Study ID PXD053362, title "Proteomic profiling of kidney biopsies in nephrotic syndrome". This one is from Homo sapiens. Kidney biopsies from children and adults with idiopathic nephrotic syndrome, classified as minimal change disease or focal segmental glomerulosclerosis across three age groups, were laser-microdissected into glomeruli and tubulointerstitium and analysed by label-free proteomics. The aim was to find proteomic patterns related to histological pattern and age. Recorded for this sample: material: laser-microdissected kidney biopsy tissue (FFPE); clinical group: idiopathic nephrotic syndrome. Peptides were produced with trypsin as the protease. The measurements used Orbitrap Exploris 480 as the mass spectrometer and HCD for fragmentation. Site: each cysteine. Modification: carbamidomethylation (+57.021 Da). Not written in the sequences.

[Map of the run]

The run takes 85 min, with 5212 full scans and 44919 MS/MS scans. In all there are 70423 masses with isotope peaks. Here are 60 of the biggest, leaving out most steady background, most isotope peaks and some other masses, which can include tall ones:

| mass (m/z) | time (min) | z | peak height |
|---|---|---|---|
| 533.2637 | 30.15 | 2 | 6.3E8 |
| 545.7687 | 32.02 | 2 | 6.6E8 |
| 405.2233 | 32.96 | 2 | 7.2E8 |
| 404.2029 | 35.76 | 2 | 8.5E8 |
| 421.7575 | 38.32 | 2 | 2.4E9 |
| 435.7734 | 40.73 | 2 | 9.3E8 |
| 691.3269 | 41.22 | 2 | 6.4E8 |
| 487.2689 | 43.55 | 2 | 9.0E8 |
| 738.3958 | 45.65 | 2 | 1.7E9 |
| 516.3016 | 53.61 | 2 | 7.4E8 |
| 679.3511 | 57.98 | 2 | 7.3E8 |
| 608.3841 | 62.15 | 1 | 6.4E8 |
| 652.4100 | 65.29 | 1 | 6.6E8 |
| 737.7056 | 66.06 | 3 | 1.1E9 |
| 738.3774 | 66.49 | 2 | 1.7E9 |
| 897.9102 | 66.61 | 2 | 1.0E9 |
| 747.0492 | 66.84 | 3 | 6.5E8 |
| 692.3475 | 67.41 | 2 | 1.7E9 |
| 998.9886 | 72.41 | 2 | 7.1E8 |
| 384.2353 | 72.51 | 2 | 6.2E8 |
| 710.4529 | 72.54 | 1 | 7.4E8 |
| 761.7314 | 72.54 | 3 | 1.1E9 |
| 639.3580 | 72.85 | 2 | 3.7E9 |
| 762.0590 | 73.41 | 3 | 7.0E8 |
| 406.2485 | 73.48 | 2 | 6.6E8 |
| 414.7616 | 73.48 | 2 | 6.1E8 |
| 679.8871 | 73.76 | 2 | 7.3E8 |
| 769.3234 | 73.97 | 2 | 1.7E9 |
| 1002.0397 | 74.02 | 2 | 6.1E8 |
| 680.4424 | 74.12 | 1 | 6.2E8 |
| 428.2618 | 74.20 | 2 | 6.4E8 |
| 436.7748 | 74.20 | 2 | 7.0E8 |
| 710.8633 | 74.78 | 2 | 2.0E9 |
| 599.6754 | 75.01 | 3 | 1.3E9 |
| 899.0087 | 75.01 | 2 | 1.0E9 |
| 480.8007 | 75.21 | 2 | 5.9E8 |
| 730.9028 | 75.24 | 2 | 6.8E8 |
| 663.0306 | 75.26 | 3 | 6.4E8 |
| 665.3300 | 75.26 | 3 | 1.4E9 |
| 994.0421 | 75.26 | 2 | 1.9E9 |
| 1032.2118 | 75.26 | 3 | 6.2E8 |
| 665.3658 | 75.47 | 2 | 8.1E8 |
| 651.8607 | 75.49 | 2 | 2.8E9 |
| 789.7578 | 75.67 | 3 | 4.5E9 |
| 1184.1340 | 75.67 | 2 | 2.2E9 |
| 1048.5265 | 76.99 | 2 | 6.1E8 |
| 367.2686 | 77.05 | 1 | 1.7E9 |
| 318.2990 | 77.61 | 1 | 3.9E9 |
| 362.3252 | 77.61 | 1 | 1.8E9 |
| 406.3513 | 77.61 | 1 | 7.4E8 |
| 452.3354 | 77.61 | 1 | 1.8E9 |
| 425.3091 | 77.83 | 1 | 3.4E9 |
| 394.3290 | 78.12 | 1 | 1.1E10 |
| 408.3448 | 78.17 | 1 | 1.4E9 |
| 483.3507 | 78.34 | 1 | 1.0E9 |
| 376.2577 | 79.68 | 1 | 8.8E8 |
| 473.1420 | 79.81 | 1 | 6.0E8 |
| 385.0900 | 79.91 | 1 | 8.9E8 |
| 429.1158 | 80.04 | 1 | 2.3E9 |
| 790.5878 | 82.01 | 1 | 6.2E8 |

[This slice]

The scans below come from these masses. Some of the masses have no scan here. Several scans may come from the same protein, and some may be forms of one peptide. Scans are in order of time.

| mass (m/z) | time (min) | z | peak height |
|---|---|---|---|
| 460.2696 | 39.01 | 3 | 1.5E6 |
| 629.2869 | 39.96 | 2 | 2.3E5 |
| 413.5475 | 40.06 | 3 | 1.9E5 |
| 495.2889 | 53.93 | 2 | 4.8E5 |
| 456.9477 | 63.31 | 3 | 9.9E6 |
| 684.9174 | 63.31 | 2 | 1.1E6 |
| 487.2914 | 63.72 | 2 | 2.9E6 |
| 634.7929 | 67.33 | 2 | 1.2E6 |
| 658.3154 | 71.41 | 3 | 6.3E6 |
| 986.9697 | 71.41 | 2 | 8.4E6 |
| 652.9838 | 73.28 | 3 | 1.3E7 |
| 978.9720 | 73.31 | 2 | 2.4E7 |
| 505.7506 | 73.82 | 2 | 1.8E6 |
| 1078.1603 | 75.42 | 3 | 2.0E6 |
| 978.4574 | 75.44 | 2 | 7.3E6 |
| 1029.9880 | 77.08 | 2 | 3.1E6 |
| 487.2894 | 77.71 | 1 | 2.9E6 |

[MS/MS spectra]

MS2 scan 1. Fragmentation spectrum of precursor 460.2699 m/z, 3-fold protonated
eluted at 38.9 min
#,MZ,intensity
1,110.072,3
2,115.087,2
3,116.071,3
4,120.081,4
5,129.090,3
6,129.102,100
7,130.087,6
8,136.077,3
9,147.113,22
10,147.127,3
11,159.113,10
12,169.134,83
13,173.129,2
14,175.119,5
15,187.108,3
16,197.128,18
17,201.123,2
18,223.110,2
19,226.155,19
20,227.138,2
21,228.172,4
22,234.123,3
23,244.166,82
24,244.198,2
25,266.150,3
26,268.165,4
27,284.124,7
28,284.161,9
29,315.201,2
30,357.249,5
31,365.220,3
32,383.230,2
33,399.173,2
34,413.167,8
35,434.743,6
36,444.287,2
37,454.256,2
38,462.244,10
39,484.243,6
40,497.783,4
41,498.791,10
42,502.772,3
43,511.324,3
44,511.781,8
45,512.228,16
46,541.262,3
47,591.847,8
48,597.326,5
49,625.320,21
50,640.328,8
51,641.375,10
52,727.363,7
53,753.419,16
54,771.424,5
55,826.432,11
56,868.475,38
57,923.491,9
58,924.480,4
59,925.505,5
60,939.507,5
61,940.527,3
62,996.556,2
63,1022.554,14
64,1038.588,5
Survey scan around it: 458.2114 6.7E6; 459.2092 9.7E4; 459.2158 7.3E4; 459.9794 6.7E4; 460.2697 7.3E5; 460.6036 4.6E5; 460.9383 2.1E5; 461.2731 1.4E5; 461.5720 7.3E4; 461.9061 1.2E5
Peptide candidates:
#1 PVSVKPGEEVIPK | 0.99
Fragment ions:
| m/z | ion |
|---|---|
| 129.102 | y1-H2O |
| 169.134 | a2 |
| 244.166 | y2 |
| 868.475 | y8 |
| 147.113 | y1 |
| 625.320 | int PGEEVI |
| 226.155 | y2-H2O |
| 197.128 | b2 |
| 753.419 | y7-H2O |
| 1022.554 | b10 |
| 462.244 | b9^2+ |
| 159.113 | int VS-CO |
| 641.375 | y12^2+ |
| 498.791 | y9^2+ |
| 923.491 | b9 |
| 284.161 | b3 |
| 591.847 | y11^2+ |
| 511.781 | b10^2+ |
| 413.167 | int PGEE |
| 284.124 | int PGE |
| 434.743 | y8^2+ |
| 130.087 | y1-NH3 |
| 357.249 | y3 |
| 771.424 | y7 |
| 228.172 | int VK |
| 187.108 | int VS |
| 511.324 | b5 |
| 365.220 | b4-H2O |
| 266.150 | b3-H2O |
| 502.772 | b10-H2O^2+ |
| 383.230 | b4 |
| 227.138 | y2-NH3 |
| 315.201 | int SVK |

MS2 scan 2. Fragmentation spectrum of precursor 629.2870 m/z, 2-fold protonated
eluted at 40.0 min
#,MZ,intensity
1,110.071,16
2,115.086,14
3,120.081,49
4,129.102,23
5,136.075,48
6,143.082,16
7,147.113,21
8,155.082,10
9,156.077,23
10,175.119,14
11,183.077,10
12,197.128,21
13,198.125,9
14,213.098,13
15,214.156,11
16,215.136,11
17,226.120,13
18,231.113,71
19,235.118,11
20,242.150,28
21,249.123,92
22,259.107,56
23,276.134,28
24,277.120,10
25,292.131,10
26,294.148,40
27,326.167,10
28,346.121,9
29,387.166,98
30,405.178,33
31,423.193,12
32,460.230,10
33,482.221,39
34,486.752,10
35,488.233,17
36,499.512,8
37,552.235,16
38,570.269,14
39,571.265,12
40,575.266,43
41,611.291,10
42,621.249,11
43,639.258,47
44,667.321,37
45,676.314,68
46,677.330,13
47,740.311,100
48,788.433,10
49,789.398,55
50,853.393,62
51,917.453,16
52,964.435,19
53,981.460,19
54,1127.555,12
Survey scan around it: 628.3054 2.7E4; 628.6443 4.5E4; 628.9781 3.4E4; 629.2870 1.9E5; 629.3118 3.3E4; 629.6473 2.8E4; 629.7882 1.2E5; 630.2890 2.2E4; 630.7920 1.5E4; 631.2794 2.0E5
Peptide candidates:
#1 EFQLTSEEM(ox)K | 0.99
Fragment ions:
| m/z | ion |
|---|---|
| 740.311 | y6 |
| 387.166 | b3-H2O |
| 249.123 | a2 |
| 676.314 | y6-CH4SO |
| 853.393 | y7 |
| 259.107 | b2-H2O |
| 789.398 | y7-CH4SO |
| 120.081 | imm F |
| 639.258 | y5 |
| 575.266 | y5-CH4SO |
| 294.148 | y2 |
| 482.221 | y8-H2O^2+ |
| 405.178 | b3 |
| 242.150 | int QL |
| 276.134 | int FQ |
| 129.102 | y1-H2O |
| 147.113 | y1 |
| 964.435 | b8 |
| 981.460 | y8 |
| 488.233 | y4-CH4SO |
| 552.235 | y4 |
| 423.193 | y3 |
| 214.156 | int QL-CO |
| 621.249 | y5-H2O |
| 277.120 | b2 |

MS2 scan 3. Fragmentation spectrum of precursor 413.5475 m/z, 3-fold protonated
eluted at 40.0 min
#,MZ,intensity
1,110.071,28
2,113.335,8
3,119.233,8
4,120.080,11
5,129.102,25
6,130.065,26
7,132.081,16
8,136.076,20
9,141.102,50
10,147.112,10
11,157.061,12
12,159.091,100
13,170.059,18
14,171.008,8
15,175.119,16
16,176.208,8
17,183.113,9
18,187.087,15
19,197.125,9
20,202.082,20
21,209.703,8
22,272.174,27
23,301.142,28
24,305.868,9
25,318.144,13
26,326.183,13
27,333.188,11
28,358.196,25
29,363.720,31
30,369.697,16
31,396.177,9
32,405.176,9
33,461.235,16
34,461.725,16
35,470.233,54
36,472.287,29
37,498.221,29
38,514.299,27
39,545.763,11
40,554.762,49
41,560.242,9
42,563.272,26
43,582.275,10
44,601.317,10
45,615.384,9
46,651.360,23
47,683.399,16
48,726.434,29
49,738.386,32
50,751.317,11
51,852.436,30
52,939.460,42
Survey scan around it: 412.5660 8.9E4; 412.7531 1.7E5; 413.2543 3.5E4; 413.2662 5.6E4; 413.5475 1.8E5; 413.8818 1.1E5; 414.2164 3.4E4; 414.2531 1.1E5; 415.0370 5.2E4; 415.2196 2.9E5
Peptide candidates:
#1 LWSNSHRPEL | 0.99
Fragment ions:
| m/z | ion |
|---|---|
| 159.091 | imm W |
| 470.233 | y8^2+ |
| 554.762 | y9-NH3^2+ |
| 939.460 | y8 |
| 738.386 | y6 |
| 852.436 | y7 |
| 110.071 | imm H |
| 514.299 | y4 |
| 272.174 | a2 |
| 563.272 | y9^2+ |
| 358.196 | y3 |
| 651.360 | y5 |
| 202.082 | int SN |
| 369.697 | y6^2+ |
| 461.235 | y8-H2O^2+ |
| 461.725 | y8-NH3^2+ |
| 326.183 | y5^2+ |
| 545.763 | b9-NH3^2+ |

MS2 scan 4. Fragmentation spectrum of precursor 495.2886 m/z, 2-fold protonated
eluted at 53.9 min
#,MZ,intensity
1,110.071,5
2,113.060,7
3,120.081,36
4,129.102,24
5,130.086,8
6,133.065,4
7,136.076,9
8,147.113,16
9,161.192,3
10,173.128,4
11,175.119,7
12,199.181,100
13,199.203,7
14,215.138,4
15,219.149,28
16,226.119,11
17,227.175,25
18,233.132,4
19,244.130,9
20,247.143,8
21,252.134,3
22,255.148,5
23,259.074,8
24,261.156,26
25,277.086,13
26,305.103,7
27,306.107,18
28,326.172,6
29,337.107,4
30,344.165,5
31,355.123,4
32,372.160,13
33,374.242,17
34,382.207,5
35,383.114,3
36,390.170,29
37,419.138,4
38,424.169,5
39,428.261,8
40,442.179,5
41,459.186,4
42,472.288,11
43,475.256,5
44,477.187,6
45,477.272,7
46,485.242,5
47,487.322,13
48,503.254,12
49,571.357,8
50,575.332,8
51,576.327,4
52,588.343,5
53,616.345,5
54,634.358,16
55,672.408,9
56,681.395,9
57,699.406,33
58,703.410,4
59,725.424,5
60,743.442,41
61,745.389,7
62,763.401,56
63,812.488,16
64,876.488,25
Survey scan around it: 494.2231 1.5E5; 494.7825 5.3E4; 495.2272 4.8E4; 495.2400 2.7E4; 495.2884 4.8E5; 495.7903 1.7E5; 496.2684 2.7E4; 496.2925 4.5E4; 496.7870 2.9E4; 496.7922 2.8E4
Peptide candidates:
#1 LLEM(ox)ILNK | 0.99
Fragment ions:
| m/z | ion |
|---|---|
| 199.181 | a2 |
| 763.401 | y6 |
| 699.406 | y6-CH4SO |
| 390.170 | int LEM(ox) |
| 261.156 | y2 |
| 227.175 | b2 |
| 876.488 | y7 |
| 129.102 | y1-H2O |
| 374.242 | y3 |
| 812.488 | y7-CH4SO |
| 634.358 | y5 |
| 147.113 | y1 |
| 487.322 | y4 |
| 277.086 | int EM(ox) |
| 372.160 | int LEM(ox)-H2O |
| 503.254 | b4 |
| 244.130 | y2-NH3 |
| 130.086 | y1-NH3 |
| 259.074 | int EM(ox)-H2O |
| 745.389 | y6-H2O |
| 485.242 | b4-H2O |
| 588.343 | a5 |
| 616.345 | b5 |
| 475.256 | a4 |
| 382.207 | y6^2+ |

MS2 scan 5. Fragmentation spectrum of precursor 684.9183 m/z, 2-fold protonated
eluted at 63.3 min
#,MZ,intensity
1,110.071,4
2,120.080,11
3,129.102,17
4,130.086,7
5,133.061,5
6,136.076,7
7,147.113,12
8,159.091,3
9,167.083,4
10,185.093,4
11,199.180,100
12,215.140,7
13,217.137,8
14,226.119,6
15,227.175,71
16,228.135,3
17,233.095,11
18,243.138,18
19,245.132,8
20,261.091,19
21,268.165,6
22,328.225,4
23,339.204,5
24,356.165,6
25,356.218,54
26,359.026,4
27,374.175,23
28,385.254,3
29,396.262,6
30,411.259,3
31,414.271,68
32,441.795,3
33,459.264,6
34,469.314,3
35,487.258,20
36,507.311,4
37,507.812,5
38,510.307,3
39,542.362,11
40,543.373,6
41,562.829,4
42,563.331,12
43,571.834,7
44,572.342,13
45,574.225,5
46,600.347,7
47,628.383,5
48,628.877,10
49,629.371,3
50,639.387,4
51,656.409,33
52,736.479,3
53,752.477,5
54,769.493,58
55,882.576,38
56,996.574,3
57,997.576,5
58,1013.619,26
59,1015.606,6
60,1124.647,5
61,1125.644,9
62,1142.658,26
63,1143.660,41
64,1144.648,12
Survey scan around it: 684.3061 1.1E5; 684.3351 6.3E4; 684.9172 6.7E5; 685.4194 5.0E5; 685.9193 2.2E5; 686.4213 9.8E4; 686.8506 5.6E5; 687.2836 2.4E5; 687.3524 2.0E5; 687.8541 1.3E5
Relative to scan 4, this peptide measures about 379.26 Da heavier. Shared peaks include that scan's b2 and y1. Moved by the same mass, divided by the ion's charge: that scan's y5 to 1013.619 (y9 here), y6 to 1142.658 (y10 here), y6^2+ to 571.834 (y10^2+ here).
Peptide candidates:
#1 LLEMILNKPGLK | 0.99
Fragment ions:
| m/z | ion |
|---|---|
| 199.180 | a2 |
| 227.175 | b2 |
| 414.271 | y4 |
| 769.493 | y7 |
| 356.218 | b3 |
| 882.576 | y8 |
| 656.409 | y6 |
| 1142.658 | y10 |
| 1013.619 | y9 |
| 374.175 | int LEM |
| 487.258 | b4 |
| 261.091 | int EM |
| 129.102 | y1-H2O |
| 147.113 | y1 |
| 542.362 | y5 |
| 233.095 | int EM-CO |
| 1125.644 | y10-NH3 |
| 217.137 | int MI-CO |
| 245.132 | int MI |
| 130.086 | y1-NH3 |
| 571.834 | y10^2+ |
| 600.347 | b5 |
| 268.165 | int PGL |
| 356.165 | int LEM-H2O |
| 459.264 | a4 |
| 396.262 | y4-H2O |
| 1124.647 | y10-H2O |
| 562.829 | y10-H2O^2+ |
| 639.387 | y6-NH3 |
| 507.311 | y9^2+ |
| 328.225 | a3 |
| 385.254 | y7^2+ |
| 228.135 | int LN |
| 469.314 | int ILNK |
| 441.795 | y8^2+ |

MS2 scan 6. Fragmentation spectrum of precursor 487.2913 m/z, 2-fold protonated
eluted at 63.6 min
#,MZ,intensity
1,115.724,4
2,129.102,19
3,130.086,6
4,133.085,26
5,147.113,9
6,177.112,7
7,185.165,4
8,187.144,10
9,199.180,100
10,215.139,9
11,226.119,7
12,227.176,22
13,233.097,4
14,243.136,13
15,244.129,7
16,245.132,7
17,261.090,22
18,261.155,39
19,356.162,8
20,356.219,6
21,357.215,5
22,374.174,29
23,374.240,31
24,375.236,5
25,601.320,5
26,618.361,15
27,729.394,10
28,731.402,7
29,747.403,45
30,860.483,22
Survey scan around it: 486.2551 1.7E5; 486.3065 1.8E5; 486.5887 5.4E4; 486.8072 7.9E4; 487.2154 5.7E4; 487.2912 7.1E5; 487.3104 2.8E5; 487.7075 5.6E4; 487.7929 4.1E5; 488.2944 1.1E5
Against scan 4, the neutral mass is about 15.99 Da lighter. Shared peaks include that scan's b2, y1, y2 and y3. Shifted by that mass: scan 4's y5 to 618.361, y6 to 747.403, y7 to 860.483.
Peptide candidates:
#1 LLEMILNK | 0.99
Fragment ions:
| m/z | ion |
|---|---|
| 199.180 | a2 |
| 747.403 | y6 |
| 261.155 | y2 |
| 374.240 | y3 |
| 374.174 | int LEM |
| 860.483 | y7 |
| 227.176 | b2 |
| 261.090 | int EM |
| 129.102 | y1-H2O |
| 618.361 | y5 |
| 729.394 | y6-H2O |
| 147.113 | y1 |
| 356.162 | int LEM-H2O |
| 245.132 | int MI |
| 244.129 | y2-NH3 |
| 356.219 | b3 |
| 130.086 | y1-NH3 |
| 357.215 | y3-NH3 |
| 233.097 | int EM-CO |

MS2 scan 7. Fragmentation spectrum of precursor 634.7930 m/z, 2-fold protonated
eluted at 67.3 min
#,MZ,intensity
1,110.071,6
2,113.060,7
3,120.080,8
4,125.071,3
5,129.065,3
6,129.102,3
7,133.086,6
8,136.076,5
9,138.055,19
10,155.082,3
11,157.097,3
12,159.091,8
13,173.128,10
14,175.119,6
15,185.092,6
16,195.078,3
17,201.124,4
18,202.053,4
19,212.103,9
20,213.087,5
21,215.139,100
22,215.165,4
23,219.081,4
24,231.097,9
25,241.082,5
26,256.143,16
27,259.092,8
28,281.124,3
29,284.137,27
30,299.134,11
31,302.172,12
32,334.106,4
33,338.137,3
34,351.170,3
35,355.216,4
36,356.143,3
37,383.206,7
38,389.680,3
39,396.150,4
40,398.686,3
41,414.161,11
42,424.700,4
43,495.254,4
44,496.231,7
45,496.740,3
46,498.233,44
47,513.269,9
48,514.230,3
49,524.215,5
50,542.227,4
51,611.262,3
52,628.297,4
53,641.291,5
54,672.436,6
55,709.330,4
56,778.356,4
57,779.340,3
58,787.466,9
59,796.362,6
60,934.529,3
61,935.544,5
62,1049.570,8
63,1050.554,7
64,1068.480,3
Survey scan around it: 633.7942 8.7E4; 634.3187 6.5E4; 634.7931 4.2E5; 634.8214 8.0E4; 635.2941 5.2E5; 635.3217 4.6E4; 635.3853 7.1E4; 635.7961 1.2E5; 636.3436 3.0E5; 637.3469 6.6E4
Peptide candidates:
#1 EEPWVDPNSPV | 0.99
Fragment ions:
| m/z | ion |
|---|---|
| 215.139 | y2 |
| 498.233 | int PWVD |
| 302.172 | y3 |
| 299.134 | int PNS |
| 414.161 | int DPNS |
| 231.097 | a2 |
| 513.269 | y5 |
| 159.091 | imm W |
| 259.092 | b2 |
| 383.206 | int PWV |
| 496.231 | y5-NH3 |
| 524.215 | b4-H2O |
| 241.082 | b2-H2O |
| 641.291 | b5 |
| 495.254 | y5-H2O |
| 628.297 | y6 |
| 542.227 | b4 |
| 709.330 | int PWVDPN |
| 611.262 | y6-NH3 |
| 281.124 | int PNS-H2O |
| 514.230 | a4 |
| 338.137 | b3-H2O |
| 356.143 | b3 |

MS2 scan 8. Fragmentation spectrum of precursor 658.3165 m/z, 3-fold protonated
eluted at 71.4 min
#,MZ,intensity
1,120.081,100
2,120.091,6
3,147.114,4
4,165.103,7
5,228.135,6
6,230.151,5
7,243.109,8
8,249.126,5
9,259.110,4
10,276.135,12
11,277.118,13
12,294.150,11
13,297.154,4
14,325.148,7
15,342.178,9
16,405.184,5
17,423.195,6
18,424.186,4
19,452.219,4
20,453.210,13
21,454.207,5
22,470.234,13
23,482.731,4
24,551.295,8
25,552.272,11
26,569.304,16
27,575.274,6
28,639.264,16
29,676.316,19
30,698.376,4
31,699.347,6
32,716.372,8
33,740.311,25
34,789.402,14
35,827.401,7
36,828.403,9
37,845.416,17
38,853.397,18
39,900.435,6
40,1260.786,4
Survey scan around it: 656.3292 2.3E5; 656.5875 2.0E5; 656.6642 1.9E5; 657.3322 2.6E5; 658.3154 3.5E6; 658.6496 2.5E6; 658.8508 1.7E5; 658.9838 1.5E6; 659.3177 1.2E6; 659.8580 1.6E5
Compared with scan 2, the neutral mass is about 715.37 Da heavier. Recurring here: scan 2's y1, y2, y3, y5, y6 and y7.
Peptide candidates:
#1 QNVQVFEFQLTSEEM(ox)K | 0.99
Fragment ions:
| m/z | ion |
|---|---|
| 120.081 | imm F |
| 740.311 | y6 |
| 676.316 | y6-CH4SO |
| 853.397 | y7 |
| 845.416 | b7 |
| 639.264 | y5 |
| 569.304 | b5 |
| 789.402 | y7-CH4SO |
| 277.118 | y2-NH3 |
| 470.234 | b4 |
| 453.210 | b4-NH3 |
| 276.135 | y2-H2O |
| 552.272 | b5-NH3 |
| 294.150 | y2 |
| 342.178 | b3 |
| 716.372 | b6 |
| 551.295 | b5-H2O |
| 243.109 | b2 |
| 827.401 | b7-H2O |
| 325.148 | b3-NH3 |
| 228.135 | int VQ |
| 699.347 | b6-NH3 |
| 423.195 | y3 |
| 405.184 | y3-H2O |
| 230.151 | y2-CH4SO |
| 452.219 | b4-H2O |
| 424.186 | int FEF |
| 147.114 | y1 |

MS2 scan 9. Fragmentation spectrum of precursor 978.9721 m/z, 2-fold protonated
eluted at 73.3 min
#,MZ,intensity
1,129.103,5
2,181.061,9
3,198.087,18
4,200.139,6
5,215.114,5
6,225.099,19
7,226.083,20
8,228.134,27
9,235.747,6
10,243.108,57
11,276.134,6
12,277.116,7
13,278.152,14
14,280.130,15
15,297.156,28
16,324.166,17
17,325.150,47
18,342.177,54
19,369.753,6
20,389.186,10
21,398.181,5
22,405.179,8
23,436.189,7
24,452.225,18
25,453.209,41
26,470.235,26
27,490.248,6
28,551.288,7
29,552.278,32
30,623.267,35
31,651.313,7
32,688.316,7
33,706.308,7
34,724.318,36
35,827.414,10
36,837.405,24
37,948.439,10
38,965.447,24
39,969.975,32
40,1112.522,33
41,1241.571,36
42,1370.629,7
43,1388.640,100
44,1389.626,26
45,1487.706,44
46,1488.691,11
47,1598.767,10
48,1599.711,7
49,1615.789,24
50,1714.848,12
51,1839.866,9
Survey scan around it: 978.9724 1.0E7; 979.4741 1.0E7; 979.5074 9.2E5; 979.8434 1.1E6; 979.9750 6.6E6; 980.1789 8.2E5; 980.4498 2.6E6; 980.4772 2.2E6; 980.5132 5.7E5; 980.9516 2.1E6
Compared with scan 8, the neutral mass is about 16.00 Da lighter. Recurring here: scan 8's b2, b3 and b4. Shifted by that mass: that scan's y2 to 278.152, y5 to 623.267, y6 to 724.318, y7 to 837.405.
Peptide candidates:
#1 QNVQVFEFQLTSEEMK | 0.99
Fragment ions:
| m/z | ion |
|---|---|
| 1388.640 | y11 |
| 243.108 | b2 |
| 342.177 | b3 |
| 325.150 | b3-NH3 |
| 1487.706 | y12 |
| 453.209 | b4-NH3 |
| 1241.571 | y10 |
| 724.318 | y6 |
| 623.267 | y5 |
| 1112.522 | y9 |
| 969.975 | parent-H2O^2+ |
| 552.278 | b5-NH3 |
| 228.134 | int VQ |
| 470.235 | b4 |
| 837.405 | y7 |
| 226.083 | b2-NH3 |
| 225.099 | b2-H2O |
| 452.225 | b4-H2O |
| 324.166 | b3-H2O |
| 278.152 | y2 |
| 1714.848 | y14 |
| 948.439 | y8-NH3 |
| 389.186 | y3-H2O |
| 405.179 | int EFQ |
| 277.116 | int FE |
| 551.288 | b5-H2O |
| 706.308 | y6-H2O |
| 1370.629 | y11-H2O |
| 276.134 | int FQ |
| 200.139 | int VQ-CO |
| 215.114 | a2 |
| 129.103 | y1-H2O |

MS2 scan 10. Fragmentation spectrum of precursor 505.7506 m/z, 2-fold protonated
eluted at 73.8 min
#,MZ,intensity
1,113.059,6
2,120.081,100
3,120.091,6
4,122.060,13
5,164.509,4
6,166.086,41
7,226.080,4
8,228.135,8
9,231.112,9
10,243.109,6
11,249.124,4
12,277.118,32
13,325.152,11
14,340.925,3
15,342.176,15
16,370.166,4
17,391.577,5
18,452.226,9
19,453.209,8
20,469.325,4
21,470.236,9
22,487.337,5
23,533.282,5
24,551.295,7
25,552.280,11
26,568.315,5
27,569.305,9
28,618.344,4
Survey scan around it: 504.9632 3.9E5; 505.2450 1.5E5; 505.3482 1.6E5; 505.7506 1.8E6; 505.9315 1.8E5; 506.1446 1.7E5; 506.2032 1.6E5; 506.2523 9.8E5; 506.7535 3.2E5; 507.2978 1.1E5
Compared with scan 9, the neutral mass is about 946.44 Da lighter. Shared peaks include scan 9's b2, b3 and b4.
Peptide candidates:
#1 QNVQVFEF | 0.99
Fragment ions:
| m/z | ion |
|---|---|
| 120.081 | imm F |
| 166.086 | y1 |
| 277.118 | y2-H2O |
| 342.176 | b3 |
| 552.280 | b5-NH3 |
| 325.152 | b3-NH3 |
| 452.226 | b4-H2O |
| 470.236 | b4 |
| 569.305 | b5 |
| 453.209 | b4-NH3 |
| 228.135 | int VQ |
| 551.295 | b5-H2O |
| 243.109 | b2 |
| 226.080 | b2-NH3 |

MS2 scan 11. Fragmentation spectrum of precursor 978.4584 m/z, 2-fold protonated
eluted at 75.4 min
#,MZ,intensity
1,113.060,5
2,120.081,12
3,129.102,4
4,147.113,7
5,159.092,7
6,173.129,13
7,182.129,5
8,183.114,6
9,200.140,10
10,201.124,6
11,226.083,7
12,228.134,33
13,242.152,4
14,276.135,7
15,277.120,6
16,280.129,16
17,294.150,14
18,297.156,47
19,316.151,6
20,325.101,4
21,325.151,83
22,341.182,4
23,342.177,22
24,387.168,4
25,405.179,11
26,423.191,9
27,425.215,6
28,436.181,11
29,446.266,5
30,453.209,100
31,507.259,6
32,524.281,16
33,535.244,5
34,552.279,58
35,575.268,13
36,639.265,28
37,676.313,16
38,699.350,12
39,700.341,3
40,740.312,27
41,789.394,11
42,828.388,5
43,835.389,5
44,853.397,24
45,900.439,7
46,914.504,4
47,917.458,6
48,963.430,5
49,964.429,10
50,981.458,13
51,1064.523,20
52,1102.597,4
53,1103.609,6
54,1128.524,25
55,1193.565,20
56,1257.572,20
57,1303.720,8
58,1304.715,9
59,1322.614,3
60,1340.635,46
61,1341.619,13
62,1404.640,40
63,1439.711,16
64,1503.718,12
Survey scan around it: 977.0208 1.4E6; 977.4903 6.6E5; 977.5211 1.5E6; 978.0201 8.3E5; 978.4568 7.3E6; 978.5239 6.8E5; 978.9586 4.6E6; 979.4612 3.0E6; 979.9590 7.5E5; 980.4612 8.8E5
Relative to scan 8, this peptide measures about 17.03 Da lighter. The peaks in common include scan 8's y1, y2, y3, y5, y6 and y7. Moved by the same mass: that scan's b2 to 226.083, b3 to 325.151, b4 to 453.209, b5 to 552.279, b6 to 699.350.
Peptide candidates:
#1 (pyro)-QNVQVFEFQLTSEEM(ox)K | 0.99
Fragment ions:
| m/z | ion |
|---|---|
| 453.209 | b4 |
| 325.151 | b3 |
| 552.279 | b5 |
| 297.156 | a3 |
| 1340.635 | y11-CH4SO |
| 1404.640 | y11 |
| 228.134 | int VQ |
| 639.265 | y5 |
| 740.312 | y6 |
| 1128.524 | y9 |
| 853.397 | y7 |
| 342.177 | int NVQ |
| 1064.523 | y9-CH4SO |
| 1193.565 | y10-CH4SO |
| 1257.572 | y10 |
| 676.313 | y6-CH4SO |
| 1439.711 | y12-CH4SO |
| 524.281 | a5 |
| 294.150 | y2 |
| 981.458 | y8 |
| 575.268 | y5-CH4SO |
| 1503.718 | y12 |
| 699.350 | b6 |
| 120.081 | imm F |
| 436.181 | b4-NH3 |
| 405.179 | y3-H2O |
| 200.140 | int VQ-CO |
| 964.429 | y8-NH3 |
| 423.191 | y3 |
| 147.113 | y1 |
| 276.135 | y2-H2O |
| 226.083 | b2 |
| 277.120 | y2-NH3 |
| 425.215 | a4 |
| 917.458 | y8-CH4SO |
| 835.389 | y7-H2O |
| 828.388 | b7 |
| 129.102 | y1-H2O |
| 242.152 | int QL |

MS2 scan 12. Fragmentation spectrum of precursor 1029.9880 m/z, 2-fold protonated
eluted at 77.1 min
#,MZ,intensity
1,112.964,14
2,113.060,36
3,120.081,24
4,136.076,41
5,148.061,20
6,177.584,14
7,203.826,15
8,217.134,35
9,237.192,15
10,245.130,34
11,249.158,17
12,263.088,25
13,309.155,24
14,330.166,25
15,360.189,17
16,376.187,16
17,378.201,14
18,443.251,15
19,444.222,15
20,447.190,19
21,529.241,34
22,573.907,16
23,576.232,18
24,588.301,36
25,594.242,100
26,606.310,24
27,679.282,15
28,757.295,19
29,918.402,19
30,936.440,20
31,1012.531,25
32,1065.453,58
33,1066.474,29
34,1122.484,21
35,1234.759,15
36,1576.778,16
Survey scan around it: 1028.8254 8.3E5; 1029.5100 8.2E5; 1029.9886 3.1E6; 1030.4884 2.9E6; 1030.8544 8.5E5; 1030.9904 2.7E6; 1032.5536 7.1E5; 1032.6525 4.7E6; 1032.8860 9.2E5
Peptide candidates:
#1 YLTLDIFAGPPNYPFSDE | 0.90
Fragment ions:
| m/z | ion |
|---|---|
| 594.242 | y5 |
| 1065.453 | y9 |
| 136.076 | imm Y |
| 588.301 | b5-H2O |
| 217.134 | int PF-CO |
| 245.130 | int PF |
| 263.088 | y2 |
| 330.166 | int TLD |
| 120.081 | imm F |
| 309.155 | int PPN |
| 606.310 | b5 |
| 1122.484 | y10 |
| 148.061 | y1 |
| 447.190 | int PFSD |
| 757.295 | y6 |
| 576.232 | y5-H2O |
| 360.189 | b3-H2O |
| 249.158 | a2 |
| 376.187 | int DIF |
| 443.251 | int LTLD |
| 378.201 | b3 |

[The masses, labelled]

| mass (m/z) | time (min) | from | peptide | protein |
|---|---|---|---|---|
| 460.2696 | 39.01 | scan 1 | PVSVKPGEEVIPK | AKR1C2 (or a close relative) |
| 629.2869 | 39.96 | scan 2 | EFQLTSEEM(ox)K | AKR1C2 (or a close relative) |
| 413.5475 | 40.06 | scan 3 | LWSNSHRPEL | AKR1C2 |
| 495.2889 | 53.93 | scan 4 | LLEM(ox)ILNK | AKR1C2 |
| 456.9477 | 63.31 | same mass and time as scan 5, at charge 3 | LLEMILNKPGLK | AKR1C2 |
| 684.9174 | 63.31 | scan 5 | LLEMILNKPGLK | AKR1C2 |
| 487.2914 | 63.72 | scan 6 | LLEMILNK | AKR1C2 |
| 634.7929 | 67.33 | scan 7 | EEPWVDPNSPV | AKR1C2 (or a close relative) |
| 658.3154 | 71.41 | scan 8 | QNVQVFEFQLTSEEM(ox)K | AKR1C2 (or a close relative) |
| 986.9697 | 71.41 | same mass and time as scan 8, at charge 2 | QNVQVFEFQLTSEEM(ox)K | AKR1C2 (or a close relative) |
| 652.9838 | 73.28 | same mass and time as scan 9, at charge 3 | QNVQVFEFQLTSEEMK | AKR1C2 (or a close relative) |
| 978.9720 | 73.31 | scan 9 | QNVQVFEFQLTSEEMK | AKR1C2 (or a close relative) |
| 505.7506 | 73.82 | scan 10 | QNVQVFEF | AKR1C2 (or a close relative) |
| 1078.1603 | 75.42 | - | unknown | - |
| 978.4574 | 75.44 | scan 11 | (pyro)-QNVQVFEFQLTSEEM(ox)K | AKR1C2 (or a close relative) |
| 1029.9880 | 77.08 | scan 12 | YLTLDIFAGPPNYPFSDE | AKR1C2 (or a close relative) |
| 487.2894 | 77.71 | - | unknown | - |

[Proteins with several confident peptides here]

- Scans 1, 2, 3, 4, 5, 6, 7, 8, 9, 10, 11 and 12: 9 peptides of Aldo-keto reductase family 1 member C2 (AKR1C2, P52895). These scans cover residues 85-94, 119-131, 172-183, 224-234, 279-294 and 305-322 of its 323 residues. 6 of the peptides could also come from a close relative.